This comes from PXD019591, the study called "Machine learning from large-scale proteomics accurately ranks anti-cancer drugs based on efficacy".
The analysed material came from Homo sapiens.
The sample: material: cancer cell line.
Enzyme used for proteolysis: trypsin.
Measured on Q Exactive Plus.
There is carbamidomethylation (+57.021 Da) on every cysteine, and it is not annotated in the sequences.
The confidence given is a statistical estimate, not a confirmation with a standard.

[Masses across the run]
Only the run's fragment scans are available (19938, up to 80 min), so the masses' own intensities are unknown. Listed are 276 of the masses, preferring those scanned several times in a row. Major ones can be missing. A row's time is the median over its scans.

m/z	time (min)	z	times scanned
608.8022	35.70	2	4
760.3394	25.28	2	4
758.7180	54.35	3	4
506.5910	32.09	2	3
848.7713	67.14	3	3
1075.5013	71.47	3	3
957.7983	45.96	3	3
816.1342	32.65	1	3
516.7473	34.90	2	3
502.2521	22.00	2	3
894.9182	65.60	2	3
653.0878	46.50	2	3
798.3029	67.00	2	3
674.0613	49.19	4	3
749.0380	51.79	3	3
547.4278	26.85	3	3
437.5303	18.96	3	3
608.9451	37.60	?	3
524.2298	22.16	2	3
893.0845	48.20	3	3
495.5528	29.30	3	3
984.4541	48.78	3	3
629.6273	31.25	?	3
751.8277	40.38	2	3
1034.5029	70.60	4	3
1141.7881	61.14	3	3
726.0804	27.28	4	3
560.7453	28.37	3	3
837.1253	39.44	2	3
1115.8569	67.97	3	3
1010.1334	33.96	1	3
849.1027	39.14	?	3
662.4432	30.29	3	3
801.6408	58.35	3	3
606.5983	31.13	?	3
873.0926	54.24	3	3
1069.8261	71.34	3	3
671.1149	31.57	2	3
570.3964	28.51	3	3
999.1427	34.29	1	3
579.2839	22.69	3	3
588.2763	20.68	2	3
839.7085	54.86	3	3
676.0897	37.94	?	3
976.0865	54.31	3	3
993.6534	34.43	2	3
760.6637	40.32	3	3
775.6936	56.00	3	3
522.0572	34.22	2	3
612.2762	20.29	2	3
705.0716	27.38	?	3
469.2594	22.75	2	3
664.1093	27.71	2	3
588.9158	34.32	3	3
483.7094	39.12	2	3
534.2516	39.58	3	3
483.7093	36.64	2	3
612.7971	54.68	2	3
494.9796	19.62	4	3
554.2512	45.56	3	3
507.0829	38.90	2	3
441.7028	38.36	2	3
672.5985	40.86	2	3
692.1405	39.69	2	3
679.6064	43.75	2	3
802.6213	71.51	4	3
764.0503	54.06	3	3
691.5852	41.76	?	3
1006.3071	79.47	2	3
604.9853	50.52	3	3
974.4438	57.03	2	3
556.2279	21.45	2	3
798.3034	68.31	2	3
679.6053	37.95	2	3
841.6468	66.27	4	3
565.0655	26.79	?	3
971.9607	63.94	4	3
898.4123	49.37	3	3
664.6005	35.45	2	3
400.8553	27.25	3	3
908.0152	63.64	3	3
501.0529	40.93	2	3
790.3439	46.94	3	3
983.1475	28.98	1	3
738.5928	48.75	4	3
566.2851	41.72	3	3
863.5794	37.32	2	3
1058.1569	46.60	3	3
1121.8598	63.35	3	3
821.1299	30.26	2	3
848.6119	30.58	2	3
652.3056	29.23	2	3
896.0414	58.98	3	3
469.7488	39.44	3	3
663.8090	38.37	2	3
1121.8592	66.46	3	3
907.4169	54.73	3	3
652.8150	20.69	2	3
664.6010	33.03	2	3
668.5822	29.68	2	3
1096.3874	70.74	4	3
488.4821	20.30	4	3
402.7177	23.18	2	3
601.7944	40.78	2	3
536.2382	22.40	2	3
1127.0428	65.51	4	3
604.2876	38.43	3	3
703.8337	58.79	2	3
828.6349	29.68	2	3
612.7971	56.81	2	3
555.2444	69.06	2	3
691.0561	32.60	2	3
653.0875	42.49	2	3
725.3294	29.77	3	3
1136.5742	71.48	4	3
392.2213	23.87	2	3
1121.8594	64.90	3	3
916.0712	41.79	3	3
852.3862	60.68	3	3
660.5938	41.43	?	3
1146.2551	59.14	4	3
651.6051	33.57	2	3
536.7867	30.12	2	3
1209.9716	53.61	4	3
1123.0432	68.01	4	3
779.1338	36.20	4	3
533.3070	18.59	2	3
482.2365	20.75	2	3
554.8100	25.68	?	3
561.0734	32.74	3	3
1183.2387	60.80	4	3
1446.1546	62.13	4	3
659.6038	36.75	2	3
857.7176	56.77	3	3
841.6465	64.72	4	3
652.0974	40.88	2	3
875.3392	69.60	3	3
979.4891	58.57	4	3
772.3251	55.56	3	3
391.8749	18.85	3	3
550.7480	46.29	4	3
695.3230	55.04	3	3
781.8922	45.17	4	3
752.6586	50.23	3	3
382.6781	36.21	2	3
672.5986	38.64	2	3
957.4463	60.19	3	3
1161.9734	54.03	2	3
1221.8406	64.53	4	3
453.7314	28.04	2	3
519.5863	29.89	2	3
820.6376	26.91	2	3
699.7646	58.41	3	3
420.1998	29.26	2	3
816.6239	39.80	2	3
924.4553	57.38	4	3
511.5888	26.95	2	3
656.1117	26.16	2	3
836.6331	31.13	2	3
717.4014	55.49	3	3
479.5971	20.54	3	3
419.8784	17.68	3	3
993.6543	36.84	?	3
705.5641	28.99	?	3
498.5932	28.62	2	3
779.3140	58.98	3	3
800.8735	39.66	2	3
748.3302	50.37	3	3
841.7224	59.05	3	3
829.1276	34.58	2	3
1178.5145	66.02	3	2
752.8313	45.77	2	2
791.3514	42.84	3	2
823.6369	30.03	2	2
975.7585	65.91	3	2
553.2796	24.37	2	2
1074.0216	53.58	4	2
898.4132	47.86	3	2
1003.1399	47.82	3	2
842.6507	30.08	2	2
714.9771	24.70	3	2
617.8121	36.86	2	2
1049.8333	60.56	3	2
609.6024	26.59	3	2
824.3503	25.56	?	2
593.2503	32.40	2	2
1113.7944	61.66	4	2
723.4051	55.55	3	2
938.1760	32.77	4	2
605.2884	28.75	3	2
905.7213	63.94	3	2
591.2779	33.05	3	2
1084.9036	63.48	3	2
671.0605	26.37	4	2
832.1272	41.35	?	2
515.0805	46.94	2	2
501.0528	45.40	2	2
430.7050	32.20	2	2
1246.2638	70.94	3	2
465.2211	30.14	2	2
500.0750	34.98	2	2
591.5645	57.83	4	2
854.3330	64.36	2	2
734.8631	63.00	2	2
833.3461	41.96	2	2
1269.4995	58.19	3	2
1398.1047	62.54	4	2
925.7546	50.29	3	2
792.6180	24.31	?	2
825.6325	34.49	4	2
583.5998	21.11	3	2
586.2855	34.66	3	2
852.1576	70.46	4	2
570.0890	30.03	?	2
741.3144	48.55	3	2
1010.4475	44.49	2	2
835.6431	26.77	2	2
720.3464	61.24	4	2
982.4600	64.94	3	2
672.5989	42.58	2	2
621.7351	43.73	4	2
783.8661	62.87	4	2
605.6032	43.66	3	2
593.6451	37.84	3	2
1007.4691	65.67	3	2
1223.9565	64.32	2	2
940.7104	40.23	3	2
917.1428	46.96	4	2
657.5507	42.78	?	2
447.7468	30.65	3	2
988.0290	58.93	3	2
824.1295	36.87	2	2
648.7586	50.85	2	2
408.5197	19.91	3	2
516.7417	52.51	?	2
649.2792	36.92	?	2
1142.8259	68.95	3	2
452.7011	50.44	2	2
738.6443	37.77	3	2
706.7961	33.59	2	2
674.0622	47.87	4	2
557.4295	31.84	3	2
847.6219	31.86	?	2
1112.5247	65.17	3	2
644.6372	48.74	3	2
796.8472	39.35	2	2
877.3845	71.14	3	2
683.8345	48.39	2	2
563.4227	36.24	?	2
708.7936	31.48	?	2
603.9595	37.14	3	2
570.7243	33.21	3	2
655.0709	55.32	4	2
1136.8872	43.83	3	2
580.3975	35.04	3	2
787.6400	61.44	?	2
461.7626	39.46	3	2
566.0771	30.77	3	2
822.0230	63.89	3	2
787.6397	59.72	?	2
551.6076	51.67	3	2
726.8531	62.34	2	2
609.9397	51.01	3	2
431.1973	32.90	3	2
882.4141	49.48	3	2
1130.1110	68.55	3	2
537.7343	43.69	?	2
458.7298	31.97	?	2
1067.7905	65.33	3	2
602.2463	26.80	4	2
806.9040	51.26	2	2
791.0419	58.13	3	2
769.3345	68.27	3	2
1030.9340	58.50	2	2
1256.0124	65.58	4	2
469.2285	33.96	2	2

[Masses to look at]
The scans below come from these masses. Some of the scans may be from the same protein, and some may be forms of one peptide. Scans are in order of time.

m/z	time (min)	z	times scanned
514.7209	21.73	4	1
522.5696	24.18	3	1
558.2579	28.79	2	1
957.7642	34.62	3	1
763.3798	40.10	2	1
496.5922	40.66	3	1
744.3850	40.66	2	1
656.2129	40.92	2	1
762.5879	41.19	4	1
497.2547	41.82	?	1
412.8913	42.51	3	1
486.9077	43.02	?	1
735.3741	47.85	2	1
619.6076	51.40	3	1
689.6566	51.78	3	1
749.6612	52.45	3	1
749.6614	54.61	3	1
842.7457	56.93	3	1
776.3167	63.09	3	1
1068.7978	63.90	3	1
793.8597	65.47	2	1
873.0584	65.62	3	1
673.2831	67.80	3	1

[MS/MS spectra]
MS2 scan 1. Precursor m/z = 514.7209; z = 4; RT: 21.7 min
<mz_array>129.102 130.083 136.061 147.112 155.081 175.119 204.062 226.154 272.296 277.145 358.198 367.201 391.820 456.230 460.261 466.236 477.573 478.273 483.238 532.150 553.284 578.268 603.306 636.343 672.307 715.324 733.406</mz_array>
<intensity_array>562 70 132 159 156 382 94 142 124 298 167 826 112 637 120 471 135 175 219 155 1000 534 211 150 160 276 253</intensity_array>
Interpretation: no peptide assigned

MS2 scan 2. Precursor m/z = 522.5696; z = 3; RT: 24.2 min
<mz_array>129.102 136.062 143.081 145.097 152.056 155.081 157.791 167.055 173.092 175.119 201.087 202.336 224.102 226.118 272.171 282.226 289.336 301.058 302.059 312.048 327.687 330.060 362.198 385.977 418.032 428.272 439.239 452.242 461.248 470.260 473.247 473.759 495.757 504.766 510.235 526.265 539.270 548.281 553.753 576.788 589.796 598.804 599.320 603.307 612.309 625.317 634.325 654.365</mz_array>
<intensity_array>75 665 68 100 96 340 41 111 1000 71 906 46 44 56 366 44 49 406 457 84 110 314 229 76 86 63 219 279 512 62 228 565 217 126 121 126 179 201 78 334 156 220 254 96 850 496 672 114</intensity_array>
Interpretation: AEATSSPTS(ph)PERPR 0.98
Protein: Multiple myeloma tumor-associated protein 2 (MMTAG2, Q9BU76)
Ion assignments: [(173.092, "a2"), (175.119, "y1"), (201.087, "b2"), (272.171, "y2"), (327.687, "y5²⁺"), (362.198, "y6-H3PO4²⁺"), (428.272, "y3"), (461.248, "y8-H3PO4²⁺"), (504.766, "y9-H3PO4²⁺"), (510.235, "y8²⁺"), (548.281, "y10-H3PO4²⁺"), (553.753, "y9²⁺"), (598.804, "y11-H3PO4²⁺"), (634.325, "y12-H3PO4²⁺"), (654.365, "y5")]

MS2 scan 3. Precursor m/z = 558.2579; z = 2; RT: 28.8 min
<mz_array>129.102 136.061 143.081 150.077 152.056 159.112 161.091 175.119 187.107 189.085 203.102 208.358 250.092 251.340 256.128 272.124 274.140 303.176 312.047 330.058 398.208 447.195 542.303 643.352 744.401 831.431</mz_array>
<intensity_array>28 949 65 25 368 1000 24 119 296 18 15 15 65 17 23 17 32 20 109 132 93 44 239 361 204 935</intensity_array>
Interpretation: SVSTTGS(ph)LQR 0.95
Protein: CLIP-associating protein 1 (CLASP1, Q7Z460)
Ion assignments: [(159.112, "a2"), (161.091, "internal ST-CO"), (175.119, "y1"), (187.107, "b2"), (189.085, "internal ST"), (203.102, "internal TT"), (256.128, "b3-H2O"), (274.140, "b3"), (303.176, "y2"), (542.303, "y5-H3PO4"), (643.352, "y6-H3PO4"), (744.401, "y7-H3PO4"), (831.431, "y8-H3PO4")]

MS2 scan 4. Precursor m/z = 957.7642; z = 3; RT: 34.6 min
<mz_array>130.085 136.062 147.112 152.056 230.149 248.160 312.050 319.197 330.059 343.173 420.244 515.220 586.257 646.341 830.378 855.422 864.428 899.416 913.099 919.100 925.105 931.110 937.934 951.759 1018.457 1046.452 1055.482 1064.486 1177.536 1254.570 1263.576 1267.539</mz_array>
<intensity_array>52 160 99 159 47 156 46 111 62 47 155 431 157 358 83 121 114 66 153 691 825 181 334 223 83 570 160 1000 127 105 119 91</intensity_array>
Interpretation: RGEGDAPFSEPGTTSTQRPSS(ph)PETATK 0.80; RGEGDAPFSEPGTTSTQRPS(ph)SPETATK 0.05
The doubt is over which residue is modified.
Protein: Serine/arginine repetitive matrix protein 2 (SRRM2, Q9UQ35)
Ion assignments (first sequence): [(130.085, "y1-NH3"), (147.112, "y1"), (230.149, "y2-H2O"), (248.160, "y2"), (319.197, "y3"), (343.173, "b3"), (420.244, "y4"), (515.220, "b5"), (586.257, "b6"), (646.341, "y6"), (830.378, "b8"), (864.428, "y17-H3PO4²⁺"), (925.105, "parent-H3PO4³⁺"), (937.934, "b18²⁺"), (951.759, "parent-H2O³⁺"), (1018.457, "a10"), (1046.452, "b10"), (1064.486, "b21-H3PO4²⁺"), (1177.536, "b23-H3PO4²⁺"), (1263.576, "y11-H2O")]

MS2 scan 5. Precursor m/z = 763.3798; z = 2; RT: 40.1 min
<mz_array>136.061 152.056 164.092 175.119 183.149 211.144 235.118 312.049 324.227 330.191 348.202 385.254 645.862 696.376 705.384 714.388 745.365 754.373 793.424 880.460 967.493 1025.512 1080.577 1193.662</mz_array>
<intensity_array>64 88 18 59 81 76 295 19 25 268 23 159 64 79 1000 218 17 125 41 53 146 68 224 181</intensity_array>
Interpretation: HPLLSSGGPQS(ph)PLR 0.95
Protein: Calmodulin-regulated spectrin-associated protein 3 (CAMSAP3, Q9P1Y5)
Ion assignments: [(175.119, "y1"), (183.149, "internal PL-CO"), (211.144, "internal PL"), (235.118, "b2"), (324.227, "internal PLL"), (330.191, "b3-H2O"), (348.202, "b3"), (385.254, "y3"), (645.862, "y13-H3PO4²⁺"), (714.388, "parent-H3PO4²⁺"), (754.373, "parent-H2O²⁺"), (793.424, "y8-H3PO4"), (880.460, "y9-H3PO4"), (967.493, "y10-H3PO4"), (1080.577, "y11-H3PO4"), (1193.662, "y12-H3PO4")]

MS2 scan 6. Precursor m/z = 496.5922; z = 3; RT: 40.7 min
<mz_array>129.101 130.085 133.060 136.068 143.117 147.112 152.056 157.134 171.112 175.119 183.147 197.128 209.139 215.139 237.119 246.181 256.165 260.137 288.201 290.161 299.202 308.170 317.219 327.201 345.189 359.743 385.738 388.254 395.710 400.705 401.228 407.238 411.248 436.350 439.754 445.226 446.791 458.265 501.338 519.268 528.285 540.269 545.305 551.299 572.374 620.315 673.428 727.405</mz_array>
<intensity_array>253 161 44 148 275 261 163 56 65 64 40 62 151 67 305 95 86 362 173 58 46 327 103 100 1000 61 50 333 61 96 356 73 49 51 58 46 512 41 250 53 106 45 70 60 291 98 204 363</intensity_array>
Interpretation: AVHVSGS(ph)PTALAAVK 0.90; AVHVS(ph)GSPTALAAVK 0.05
The doubt is over which residue is modified.
Protein: Transcriptional regulator QRICH1 (QRICH1, Q2TAL8)
Ion assignments (first sequence): [(129.101, "y1-H2O"), (130.085, "y1-NH3"), (143.117, "a2"), (147.112, "y1"), (171.112, "b2"), (246.181, "y2"), (256.165, "internal ALA"), (290.161, "b3-H2O"), (308.170, "b3"), (317.219, "y3"), (327.201, "internal ALAA"), (385.738, "y8²⁺"), (388.254, "y4"), (407.238, "b4"), (445.226, "b10-H3PO4²⁺"), (501.338, "y5"), (572.374, "y6"), (620.315, "b7-H3PO4"), (673.428, "y7")]

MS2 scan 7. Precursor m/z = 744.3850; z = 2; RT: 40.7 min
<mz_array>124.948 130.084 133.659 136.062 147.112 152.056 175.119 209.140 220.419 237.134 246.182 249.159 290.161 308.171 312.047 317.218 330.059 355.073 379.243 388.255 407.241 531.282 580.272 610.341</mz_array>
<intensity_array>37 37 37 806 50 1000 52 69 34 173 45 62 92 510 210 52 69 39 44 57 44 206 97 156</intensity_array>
Same neutral mass as scan 6, in a different charge state and at about the same time. Recurring here: scan 6's b3, b4, y1, y2, y3 and y4.
Interpretation: AVHVSGS(ph)PTALAAVK 0.55; AVHVS(ph)GSPTALAAVK 0.30; AVHVSGSPT(ph)ALAAVK 0.10
The doubt is over which residue is modified.
Protein: Transcriptional regulator QRICH1 (QRICH1, Q2TAL8)
Ion assignments (first sequence): [(130.084, "y1-NH3"), (147.112, "y1"), (246.182, "y2"), (290.161, "b3-H2O"), (308.171, "b3"), (317.218, "y3"), (379.243, "a4"), (388.255, "y4"), (407.241, "b4"), (610.341, "y13-H3PO4²⁺")]

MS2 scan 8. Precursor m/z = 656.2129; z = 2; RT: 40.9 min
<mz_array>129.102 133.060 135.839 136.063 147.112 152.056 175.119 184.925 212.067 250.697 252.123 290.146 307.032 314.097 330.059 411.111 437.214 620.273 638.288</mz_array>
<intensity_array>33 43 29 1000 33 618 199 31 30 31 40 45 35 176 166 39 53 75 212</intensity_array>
Interpretation: S(ph)DEDM(ox)SNFDR 0.95; SDEDM(ox)S(ph)NFDR 0.05
The doubt is over which residue is modified.
Protein: Prostaglandin E synthase 3 (PTGES3, Q15185)
Ion assignments (first sequence): [(175.119, "y1"), (290.146, "y2"), (314.097, "b3-H3PO4"), (437.214, "y3"), (620.273, "y5-H2O"), (638.288, "y5")]

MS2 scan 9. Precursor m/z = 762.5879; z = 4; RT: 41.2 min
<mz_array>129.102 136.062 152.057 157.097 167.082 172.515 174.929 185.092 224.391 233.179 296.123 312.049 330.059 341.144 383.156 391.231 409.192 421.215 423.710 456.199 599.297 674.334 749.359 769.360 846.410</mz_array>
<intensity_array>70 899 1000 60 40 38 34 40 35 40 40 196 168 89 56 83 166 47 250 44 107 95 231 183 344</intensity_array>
Interpretation: DRHPPAPSPQNPQDPS(ph)PDTSPPTCPFK 0.40; DRHPPAPSPQNPQDPSPDTS(ph)PPTCPFK 0.40; DRHPPAPSPQNPQDPSPDT(ph)SPPTCPFK 0.05; other 0.15
The doubt is over which residue is modified.
Protein: DENN domain-containing protein 2B (DENND2B, P78524)
Ion assignments (first sequence): [(129.102, "y1-H2O"), (341.144, "internal PQD"), (391.231, "y3"), (409.192, "b3"), (423.710, "y7²⁺"), (599.297, "b11²⁺"), (674.334, "b6"), (749.359, "y6"), (769.360, "b14²⁺"), (846.410, "y7")]

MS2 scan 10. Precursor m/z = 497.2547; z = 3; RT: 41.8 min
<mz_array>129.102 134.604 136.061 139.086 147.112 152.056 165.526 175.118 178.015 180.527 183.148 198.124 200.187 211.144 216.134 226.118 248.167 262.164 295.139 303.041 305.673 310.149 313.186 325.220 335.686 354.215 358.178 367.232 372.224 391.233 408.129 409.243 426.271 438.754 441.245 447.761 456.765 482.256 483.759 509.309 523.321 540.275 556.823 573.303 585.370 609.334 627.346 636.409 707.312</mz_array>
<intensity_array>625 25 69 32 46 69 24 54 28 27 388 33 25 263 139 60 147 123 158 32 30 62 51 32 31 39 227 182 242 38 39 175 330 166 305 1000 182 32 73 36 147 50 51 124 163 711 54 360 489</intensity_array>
Interpretation: SKPIPIM(ox)PAS(ph)PQK 0.99
Protein: Dynamin-1-like protein (DNM1L, O00429)
Ion assignments: [(129.102, "y1-H2O"), (147.112, "y1"), (183.148, "internal PI-CO"), (198.124, "b2-H2O"), (211.144, "internal PI"), (216.134, "b2"), (226.118, "internal PQ"), (262.164, "b5²⁺"), (313.186, "b3"), (354.215, "y3-H2O"), (358.178, "internal PIM(ox)"), (372.224, "y3"), (409.243, "b4-NH3"), (426.271, "b4"), (441.245, "y4-H3PO4"), (483.759, "y9-H3PO4²⁺"), (523.321, "b5"), (609.334, "y6-H3PO4"), (636.409, "b6"), (707.312, "y6")]

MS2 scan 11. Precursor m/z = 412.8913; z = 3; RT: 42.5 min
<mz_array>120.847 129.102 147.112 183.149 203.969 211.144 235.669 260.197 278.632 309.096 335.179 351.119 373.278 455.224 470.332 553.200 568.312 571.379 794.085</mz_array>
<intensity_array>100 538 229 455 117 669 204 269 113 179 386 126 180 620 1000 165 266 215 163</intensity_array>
Interpretation: S(ph)KEQLTPLIK 0.99
Protein: Apolipoprotein A-II (APOA2, P02652)
Ion assignments: [(129.102, "y1-H2O"), (147.112, "y1"), (183.149, "internal PL-CO"), (211.144, "internal PL"), (235.669, "y4²⁺"), (260.197, "y2"), (335.179, "b6-H3PO4²⁺"), (373.278, "y3"), (455.224, "b4-H3PO4"), (470.332, "y4"), (553.200, "b4"), (568.312, "b5-H3PO4"), (571.379, "y5")]

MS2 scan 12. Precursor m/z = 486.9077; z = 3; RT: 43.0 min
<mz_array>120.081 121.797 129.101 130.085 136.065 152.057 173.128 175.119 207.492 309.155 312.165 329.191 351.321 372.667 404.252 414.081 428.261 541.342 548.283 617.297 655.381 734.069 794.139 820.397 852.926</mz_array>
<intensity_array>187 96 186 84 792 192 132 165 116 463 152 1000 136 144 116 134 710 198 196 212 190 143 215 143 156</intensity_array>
Interpretation: T(ph)PQAPASANLVGPR 0.95; TPQAPAS(ph)ANLVGPR 0.05
The doubt is over which residue is modified.
Protein: Serine/arginine repetitive matrix protein 2 (SRRM2, Q9UQ35)
Ion assignments (first sequence): [(175.119, "y1"), (309.155, "b3-H3PO4"), (312.165, "y3-NH3"), (329.191, "y3"), (428.261, "y4"), (541.342, "y5"), (548.283, "b6-H3PO4"), (655.381, "y6"), (820.397, "b9-H3PO4")]

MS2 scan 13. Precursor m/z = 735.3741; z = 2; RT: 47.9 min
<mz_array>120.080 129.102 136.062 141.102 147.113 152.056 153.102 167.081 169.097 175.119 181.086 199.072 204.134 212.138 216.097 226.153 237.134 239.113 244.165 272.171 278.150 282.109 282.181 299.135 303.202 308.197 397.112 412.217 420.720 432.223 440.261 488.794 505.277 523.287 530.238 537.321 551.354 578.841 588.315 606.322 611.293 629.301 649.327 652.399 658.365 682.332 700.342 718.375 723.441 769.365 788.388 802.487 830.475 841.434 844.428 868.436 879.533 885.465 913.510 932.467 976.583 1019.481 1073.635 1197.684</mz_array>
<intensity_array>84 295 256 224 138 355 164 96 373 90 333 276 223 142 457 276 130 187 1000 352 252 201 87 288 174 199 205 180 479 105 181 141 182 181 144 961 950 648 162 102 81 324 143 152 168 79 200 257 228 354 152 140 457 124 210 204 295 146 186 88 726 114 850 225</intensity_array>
Interpretation: SQT(ph)PPGVATPPIPK 0.99
Protein: Mediator of RNA polymerase II transcription subunit 1 (MED1, Q15648)
Ion assignments: [(129.102, "y1-H2O"), (147.113, "y1"), (199.072, "b2-NH3"), (216.097, "b2"), (226.153, "y2-H2O"), (244.165, "y2"), (299.135, "b3-H3PO4"), (308.197, "internal PPI"), (397.112, "b3"), (488.794, "y10²⁺"), (523.287, "internal PPGVAT"), (537.321, "y11²⁺"), (551.354, "y5"), (578.841, "y12-H3PO4²⁺"), (649.327, "b7-H3PO4"), (652.399, "y6"), (723.441, "y7"), (879.533, "y9"), (976.583, "y10"), (1073.635, "y11")]

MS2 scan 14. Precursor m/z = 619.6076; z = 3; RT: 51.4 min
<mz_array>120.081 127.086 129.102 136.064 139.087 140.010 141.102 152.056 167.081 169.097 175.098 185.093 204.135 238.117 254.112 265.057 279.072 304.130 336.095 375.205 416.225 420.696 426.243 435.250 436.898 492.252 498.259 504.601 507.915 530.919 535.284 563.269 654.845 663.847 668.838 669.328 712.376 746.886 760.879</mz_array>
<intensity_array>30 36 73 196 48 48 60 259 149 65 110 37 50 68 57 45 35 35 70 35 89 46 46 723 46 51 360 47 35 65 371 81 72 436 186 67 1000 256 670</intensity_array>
Interpretation: APS(ph)PSGLMS(ph)PSRLPGSR 0.85; other 0.15
Protein: Calmodulin-regulated spectrin-associated protein 3 (CAMSAP3, Q9P1Y5)
Ion assignments: [(141.102, "a2"), (167.081, "internal PS-H2O"), (169.097, "b2"), (185.093, "internal PS"), (238.117, "b3-H3PO4"), (265.057, "internal PS(ph)"), (336.095, "b3"), (416.225, "y4"), (426.243, "y8-H2O²⁺"), (435.250, "y8²⁺"), (507.915, "y14³⁺"), (535.284, "y10-H3PO4²⁺"), (663.847, "y13-H3PO4²⁺"), (669.328, "y12²⁺"), (712.376, "y14-H3PO4²⁺")]

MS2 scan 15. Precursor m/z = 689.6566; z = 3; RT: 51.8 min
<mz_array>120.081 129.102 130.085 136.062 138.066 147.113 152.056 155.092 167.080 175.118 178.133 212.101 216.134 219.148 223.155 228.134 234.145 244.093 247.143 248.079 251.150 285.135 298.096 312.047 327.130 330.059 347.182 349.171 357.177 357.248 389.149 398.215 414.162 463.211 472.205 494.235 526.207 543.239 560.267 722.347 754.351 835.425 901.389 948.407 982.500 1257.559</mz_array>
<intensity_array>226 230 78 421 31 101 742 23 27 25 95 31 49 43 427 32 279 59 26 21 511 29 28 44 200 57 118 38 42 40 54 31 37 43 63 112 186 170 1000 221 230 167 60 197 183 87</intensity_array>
Interpretation: HLNEIDLFHCIDPNDSK 0.99
Protein: Prostaglandin E synthase 3 (PTGES3, Q15185)
Ion assignments: [(120.081, "imm F"), (129.102, "y1-H2O"), (130.085, "y1-NH3"), (147.113, "y1"), (212.101, "internal PN"), (216.134, "y2-H2O"), (223.155, "a2"), (228.134, "internal LN"), (234.145, "y2"), (244.093, "internal NE"), (251.150, "b2"), (285.135, "internal FH"), (298.096, "internal HC"), (327.130, "internal DPN"), (347.182, "b3-H2O"), (349.171, "y3"), (357.177, "internal LNE"), (389.149, "internal CID"), (398.215, "internal LFH"), (414.162, "internal PNDS"), (463.211, "y4"), (472.205, "internal NEID"), (494.235, "b4"), (526.207, "internal HCID"), (543.239, "y9²⁺"), (560.267, "y5"), (722.347, "b6"), (754.351, "b12²⁺"), (835.425, "b7"), (948.407, "y8"), (982.500, "b8")]

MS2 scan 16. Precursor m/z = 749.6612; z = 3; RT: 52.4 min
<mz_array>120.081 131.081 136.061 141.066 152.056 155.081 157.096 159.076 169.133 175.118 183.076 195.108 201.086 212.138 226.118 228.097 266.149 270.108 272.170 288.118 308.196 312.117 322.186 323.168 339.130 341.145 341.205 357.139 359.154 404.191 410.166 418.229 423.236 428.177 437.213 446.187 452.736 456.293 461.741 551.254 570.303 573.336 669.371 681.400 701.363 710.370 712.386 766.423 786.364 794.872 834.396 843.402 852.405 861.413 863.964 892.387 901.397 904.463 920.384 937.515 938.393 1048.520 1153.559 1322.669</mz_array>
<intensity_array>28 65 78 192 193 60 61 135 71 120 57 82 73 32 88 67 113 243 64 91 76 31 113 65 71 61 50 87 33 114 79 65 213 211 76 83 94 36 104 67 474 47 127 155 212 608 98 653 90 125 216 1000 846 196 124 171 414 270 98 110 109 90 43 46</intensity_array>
Interpretation: GTEASPPQNNSGSSS(ph)PVFTFR 0.95
Protein: Calmodulin-regulated spectrin-associated protein 3 (CAMSAP3, Q9P1Y5)
Ion assignments: [(120.081, "imm F"), (131.081, "a2"), (141.066, "b2-H2O"), (159.076, "b2"), (175.118, "y1"), (183.076, "internal EA-H2O"), (201.086, "internal EA"), (226.118, "internal PQ"), (270.108, "b3-H2O"), (288.118, "b3"), (322.186, "y2"), (323.168, "internal PPQ"), (341.145, "b4-H2O"), (359.154, "b4"), (418.229, "y7-H3PO4²⁺"), (423.236, "y3"), (428.177, "b5-H2O"), (437.213, "internal PPQN"), (446.187, "b5"), (461.741, "y8-H3PO4²⁺"), (551.254, "internal PPQNN"), (570.303, "y4"), (669.371, "y5"), (766.423, "y6"), (852.405, "y16-H3PO4²⁺"), (892.387, "y16-H2O²⁺"), (901.397, "y16²⁺"), (1153.559, "y11-H3PO4")]

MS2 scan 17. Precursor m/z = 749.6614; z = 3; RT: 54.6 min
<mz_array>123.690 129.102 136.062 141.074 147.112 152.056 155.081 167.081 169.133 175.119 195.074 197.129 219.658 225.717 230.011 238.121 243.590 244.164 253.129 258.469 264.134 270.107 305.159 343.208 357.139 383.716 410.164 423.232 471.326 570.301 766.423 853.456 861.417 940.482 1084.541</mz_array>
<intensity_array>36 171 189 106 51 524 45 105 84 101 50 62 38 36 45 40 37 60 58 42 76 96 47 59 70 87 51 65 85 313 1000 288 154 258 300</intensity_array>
The same precursor as scan 16, but 2 min later. A modification may sit on another residue here, which would move the fragments between the two sites. Shared peaks include that scan's y1, y3, y4 and y6.
Interpretation: GTEAS(ph)PPQNNSGSSSPVFTFR 0.75; GT(ph)EASPPQNNSGSSSPVFTFR 0.10
The doubt is over which residue is modified.
Protein: Calmodulin-regulated spectrin-associated protein 3 (CAMSAP3, Q9P1Y5)
Ion assignments (first sequence): [(169.133, "internal PV-CO"), (175.119, "y1"), (197.129, "internal PV"), (270.107, "b3-H2O"), (305.159, "y2-NH3"), (383.716, "y6²⁺"), (423.232, "y3"), (570.301, "y4"), (766.423, "y6"), (853.456, "y7"), (861.417, "y16²⁺"), (940.482, "y8"), (1084.541, "y10")]

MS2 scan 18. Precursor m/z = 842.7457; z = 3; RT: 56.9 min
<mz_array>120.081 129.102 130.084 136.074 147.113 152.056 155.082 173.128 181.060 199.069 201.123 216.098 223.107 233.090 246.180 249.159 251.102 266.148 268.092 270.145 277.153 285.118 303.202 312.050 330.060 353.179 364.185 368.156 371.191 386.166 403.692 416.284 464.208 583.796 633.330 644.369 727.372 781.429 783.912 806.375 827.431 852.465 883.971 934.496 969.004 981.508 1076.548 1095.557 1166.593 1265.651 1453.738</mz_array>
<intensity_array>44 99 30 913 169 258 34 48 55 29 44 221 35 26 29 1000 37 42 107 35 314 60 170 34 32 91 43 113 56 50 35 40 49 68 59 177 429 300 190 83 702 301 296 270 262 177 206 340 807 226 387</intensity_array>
Interpretation: IYSQS(ph)TLSLSTVANEAHNNLGVK 0.95
Protein: Calmodulin-regulated spectrin-associated protein 3 (CAMSAP3, Q9P1Y5)
Ion assignments: [(129.102, "y1-H2O"), (130.084, "y1-NH3"), (136.074, "imm Y"), (147.113, "y1"), (173.128, "internal LS-CO"), (201.123, "internal LS"), (216.098, "internal SQ"), (223.107, "internal YS-CO"), (233.090, "internal YS-H2O"), (246.180, "y2"), (249.159, "a2"), (251.102, "internal YS"), (277.153, "b2"), (303.202, "y3"), (364.185, "b3"), (386.166, "internal ANEA"), (416.284, "y4"), (583.796, "y11²⁺"), (633.330, "y12²⁺"), (644.369, "y6"), (727.372, "y14²⁺"), (781.429, "y7"), (783.912, "y15²⁺"), (827.431, "y16²⁺"), (852.465, "y8"), (883.971, "y17²⁺"), (934.496, "y18²⁺"), (969.004, "y19-H3PO4²⁺"), (981.508, "y9"), (1076.548, "y21-H3PO4²⁺"), (1095.557, "y10"), (1166.593, "y11"), (1265.651, "y12"), (1453.738, "y14")]

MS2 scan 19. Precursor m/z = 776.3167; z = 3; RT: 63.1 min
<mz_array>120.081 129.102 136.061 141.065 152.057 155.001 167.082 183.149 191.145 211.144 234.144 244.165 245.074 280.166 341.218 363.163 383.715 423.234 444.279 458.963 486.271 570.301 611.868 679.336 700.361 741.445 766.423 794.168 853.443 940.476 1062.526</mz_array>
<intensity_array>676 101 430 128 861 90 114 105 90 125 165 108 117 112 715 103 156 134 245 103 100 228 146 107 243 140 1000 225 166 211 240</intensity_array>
Interpretation: GTEAS(ph)PPQNNSGS(ph)SSPVFTFR 0.25; GTEAS(ph)PPQNNS(ph)GSSSPVFTFR 0.20; GT(ph)EAS(ph)PPQNNSGSSSPVFTFR 0.20; GT(ph)EASPPQNNSGS(ph)SSPVFTFR 0.10; other 0.25
The doubt is over which residue is modified.
Protein: Calmodulin-regulated spectrin-associated protein 3 (CAMSAP3, Q9P1Y5), if the peptide is right
Ion assignments (first sequence): [(120.081, "imm F"), (141.065, "b2-H2O"), (383.715, "y6²⁺"), (423.234, "y3"), (570.301, "y4"), (766.423, "y6")]

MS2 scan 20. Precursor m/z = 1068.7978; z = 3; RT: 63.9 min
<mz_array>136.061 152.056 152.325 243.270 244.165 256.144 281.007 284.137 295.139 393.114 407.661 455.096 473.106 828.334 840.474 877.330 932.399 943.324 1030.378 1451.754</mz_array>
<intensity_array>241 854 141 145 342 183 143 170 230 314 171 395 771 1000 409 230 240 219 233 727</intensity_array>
Interpretation: KPSLVSDLPWEGAAPQS(ph)PSFSGSEDSGS(ph)PK 0.35; KPSLVSDLPWEGAAPQS(ph)PSFSGSEDS(ph)GSPK 0.10; KPSLVSDLPWEGAAPQSPS(ph)FSGSEDSGS(ph)PK 0.05; other 0.50
The doubt is over which residue is modified.
Protein: Beta-2-syntrophin (SNTB2, Q13425), if the peptide is right
Ion assignments (first sequence): [(244.165, "y2"), (256.144, "internal PW-CO"), (284.137, "internal PW"), (393.114, "internal PQS(ph)"), (828.334, "y16-H3PO4²⁺"), (840.474, "b8"), (877.330, "y16²⁺"), (932.399, "y10-H3PO4"), (943.324, "y9"), (1030.378, "y10"), (1451.754, "b14")]

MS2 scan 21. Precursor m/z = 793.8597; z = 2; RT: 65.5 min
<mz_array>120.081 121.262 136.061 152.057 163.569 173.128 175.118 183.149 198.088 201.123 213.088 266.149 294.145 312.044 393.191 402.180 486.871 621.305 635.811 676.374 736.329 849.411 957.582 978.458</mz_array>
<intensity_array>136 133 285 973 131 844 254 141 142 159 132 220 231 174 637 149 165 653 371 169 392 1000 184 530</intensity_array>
Interpretation: TVQS(ph)LEIDLDSMR 0.98
Protein: Keratin, type I cytoskeletal 18 (KRT18, P05783) (or a close relative)
Ion assignments: [(173.128, "a2"), (175.118, "y1"), (201.123, "b2"), (393.191, "y3"), (621.305, "y5"), (736.329, "y6"), (849.411, "y7"), (978.458, "y8")]

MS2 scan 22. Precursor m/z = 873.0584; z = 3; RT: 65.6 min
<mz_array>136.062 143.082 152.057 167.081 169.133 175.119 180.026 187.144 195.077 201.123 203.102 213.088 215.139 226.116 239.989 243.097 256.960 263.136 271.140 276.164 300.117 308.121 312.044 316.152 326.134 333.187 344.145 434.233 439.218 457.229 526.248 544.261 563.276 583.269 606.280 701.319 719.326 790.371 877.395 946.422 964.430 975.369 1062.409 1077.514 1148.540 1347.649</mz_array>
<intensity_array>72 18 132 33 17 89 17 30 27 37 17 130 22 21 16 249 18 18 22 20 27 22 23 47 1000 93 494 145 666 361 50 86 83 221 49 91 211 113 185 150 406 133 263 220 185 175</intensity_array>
Interpretation: (ac)-AETLSGLGDSGAAGAAALSSASS(ph)ETGTR 0.50; (ac)-AETLSGLGDSGAAGAAALSSAS(ph)SETGTR 0.50
The doubt is over which residue is modified.
Protein: Scaffold attachment factor B1 (SAFB, Q15424)
Ion assignments (first sequence): [(143.082, "internal AA"), (175.119, "y1"), (187.144, "internal TL-CO"), (201.123, "internal LS"), (215.139, "internal TL"), (243.097, "b2"), (271.140, "internal AAGA"), (276.164, "y2"), (316.152, "a3"), (326.134, "b3-H2O"), (333.187, "y3"), (344.145, "b3"), (434.233, "y4"), (439.218, "b4-H2O"), (457.229, "b4"), (526.248, "b5-H2O"), (544.261, "b5"), (563.276, "y5"), (583.269, "b6-H2O"), (719.326, "y7-H3PO4"), (790.371, "y8-H3PO4"), (877.395, "y9-H3PO4"), (964.430, "y10-H3PO4"), (975.369, "y9"), (1062.409, "y10"), (1077.514, "y11-H3PO4"), (1148.540, "y12-H3PO4"), (1347.649, "y15-H3PO4")]

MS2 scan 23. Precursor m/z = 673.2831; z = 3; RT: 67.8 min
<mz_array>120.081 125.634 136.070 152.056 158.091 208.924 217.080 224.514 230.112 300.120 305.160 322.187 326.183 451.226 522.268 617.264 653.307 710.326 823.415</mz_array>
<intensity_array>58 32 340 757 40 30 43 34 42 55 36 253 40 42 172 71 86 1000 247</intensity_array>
Interpretation: TQS(ph)GNFYTDTLGMAEFR 0.65; TQSGNFYT(ph)DTLGMAEFR 0.15; T(ph)QSGNFYTDTLGMAEFR 0.05; TQSGNFY(ph)TDTLGMAEFR 0.05
The doubt is over which residue is modified.
Protein: Liprin-beta-2 (PPFIBP2, Q8ND30)
Ion assignments (first sequence): [(120.081, "imm F"), (158.091, "y1-NH3"), (217.080, "internal TD"), (230.112, "b2"), (305.160, "y2-NH3"), (322.187, "y2"), (451.226, "y3"), (522.268, "y4"), (617.264, "b6-H3PO4"), (653.307, "y5"), (710.326, "y6"), (823.415, "y7")]

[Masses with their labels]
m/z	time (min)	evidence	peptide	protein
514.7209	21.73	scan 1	unknown	-
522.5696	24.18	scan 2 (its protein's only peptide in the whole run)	AEATSSPTS(ph)PERPR	MMTAG2 (rests on one peptide)
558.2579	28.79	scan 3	SVSTTGS(ph)LQR	CLASP1
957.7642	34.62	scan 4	RGEGDAPFSEPGTTSTQRPSS(ph)PETATK (site uncertain)	SRRM2
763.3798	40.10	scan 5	HPLLSSGGPQS(ph)PLR	CAMSAP3
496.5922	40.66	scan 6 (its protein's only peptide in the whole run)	AVHVSGS(ph)PTALAAVK (site uncertain)	QRICH1 (rests on one peptide)
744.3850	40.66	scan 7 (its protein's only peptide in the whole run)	AVHVSGS(ph)PTALAAVK (site uncertain)	QRICH1 (rests on one peptide)
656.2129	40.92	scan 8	S(ph)DEDM(ox)SNFDR (site uncertain)	PTGES3
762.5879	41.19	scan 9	DRHPPAPSPQNPQDPS(ph)PDTSPPTCPFK (site uncertain)	DENND2B
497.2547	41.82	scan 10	SKPIPIM(ox)PAS(ph)PQK	DNM1L
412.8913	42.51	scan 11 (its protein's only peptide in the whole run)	S(ph)KEQLTPLIK	APOA2 (rests on one peptide)
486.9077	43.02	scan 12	T(ph)PQAPASANLVGPR (site uncertain)	SRRM2
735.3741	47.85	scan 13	SQT(ph)PPGVATPPIPK	MED1
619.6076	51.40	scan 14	APS(ph)PSGLMS(ph)PSRLPGSR	CAMSAP3
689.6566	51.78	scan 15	HLNEIDLFHCIDPNDSK	PTGES3
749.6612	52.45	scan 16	GTEASPPQNNSGSSS(ph)PVFTFR	CAMSAP3
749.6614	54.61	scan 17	GTEAS(ph)PPQNNSGSSSPVFTFR (site uncertain)	CAMSAP3
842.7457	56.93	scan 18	IYSQS(ph)TLSLSTVANEAHNNLGVK	CAMSAP3
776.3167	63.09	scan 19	GTEAS(ph)PPQNNSGS(ph)SSPVFTFR (only a guess)	CAMSAP3, if the peptide is right
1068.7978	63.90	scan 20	KPSLVSDLPWEGAAPQS(ph)PSFSGSEDSGS(ph)PK (only a guess)	SNTB2, if the peptide is right
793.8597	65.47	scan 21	TVQS(ph)LEIDLDSMR	KRT18 (or a close relative)
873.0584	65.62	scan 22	(ac)-AETLSGLGDSGAAGAAALSSASS(ph)ETGTR (site uncertain)	SAFB
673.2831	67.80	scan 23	TQS(ph)GNFYTDTLGMAEFR (site uncertain)	PPFIBP2

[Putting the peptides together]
- Scans 4 and 12: 2 peptides of Serine/arginine repetitive matrix protein 2 (SRRM2, Q9UQ35). These scans cover residues 303-329 and 2329-2342 of its 2752 residues.
- Scans 5, 14, 16, 17 and 18: 4 peptides of Calmodulin-regulated spectrin-associated protein 3 (CAMSAP3, Q9P1Y5). These scans cover residues 337-371, 1044-1066 and 1072-1088 of its 1249 residues. Scan 19 may belong here too.
- Scans 8 and 15: 2 peptides of Prostaglandin E synthase 3 (PTGES3, Q15185). These scans cover residues 49-65 and 113-122 of its 160 residues.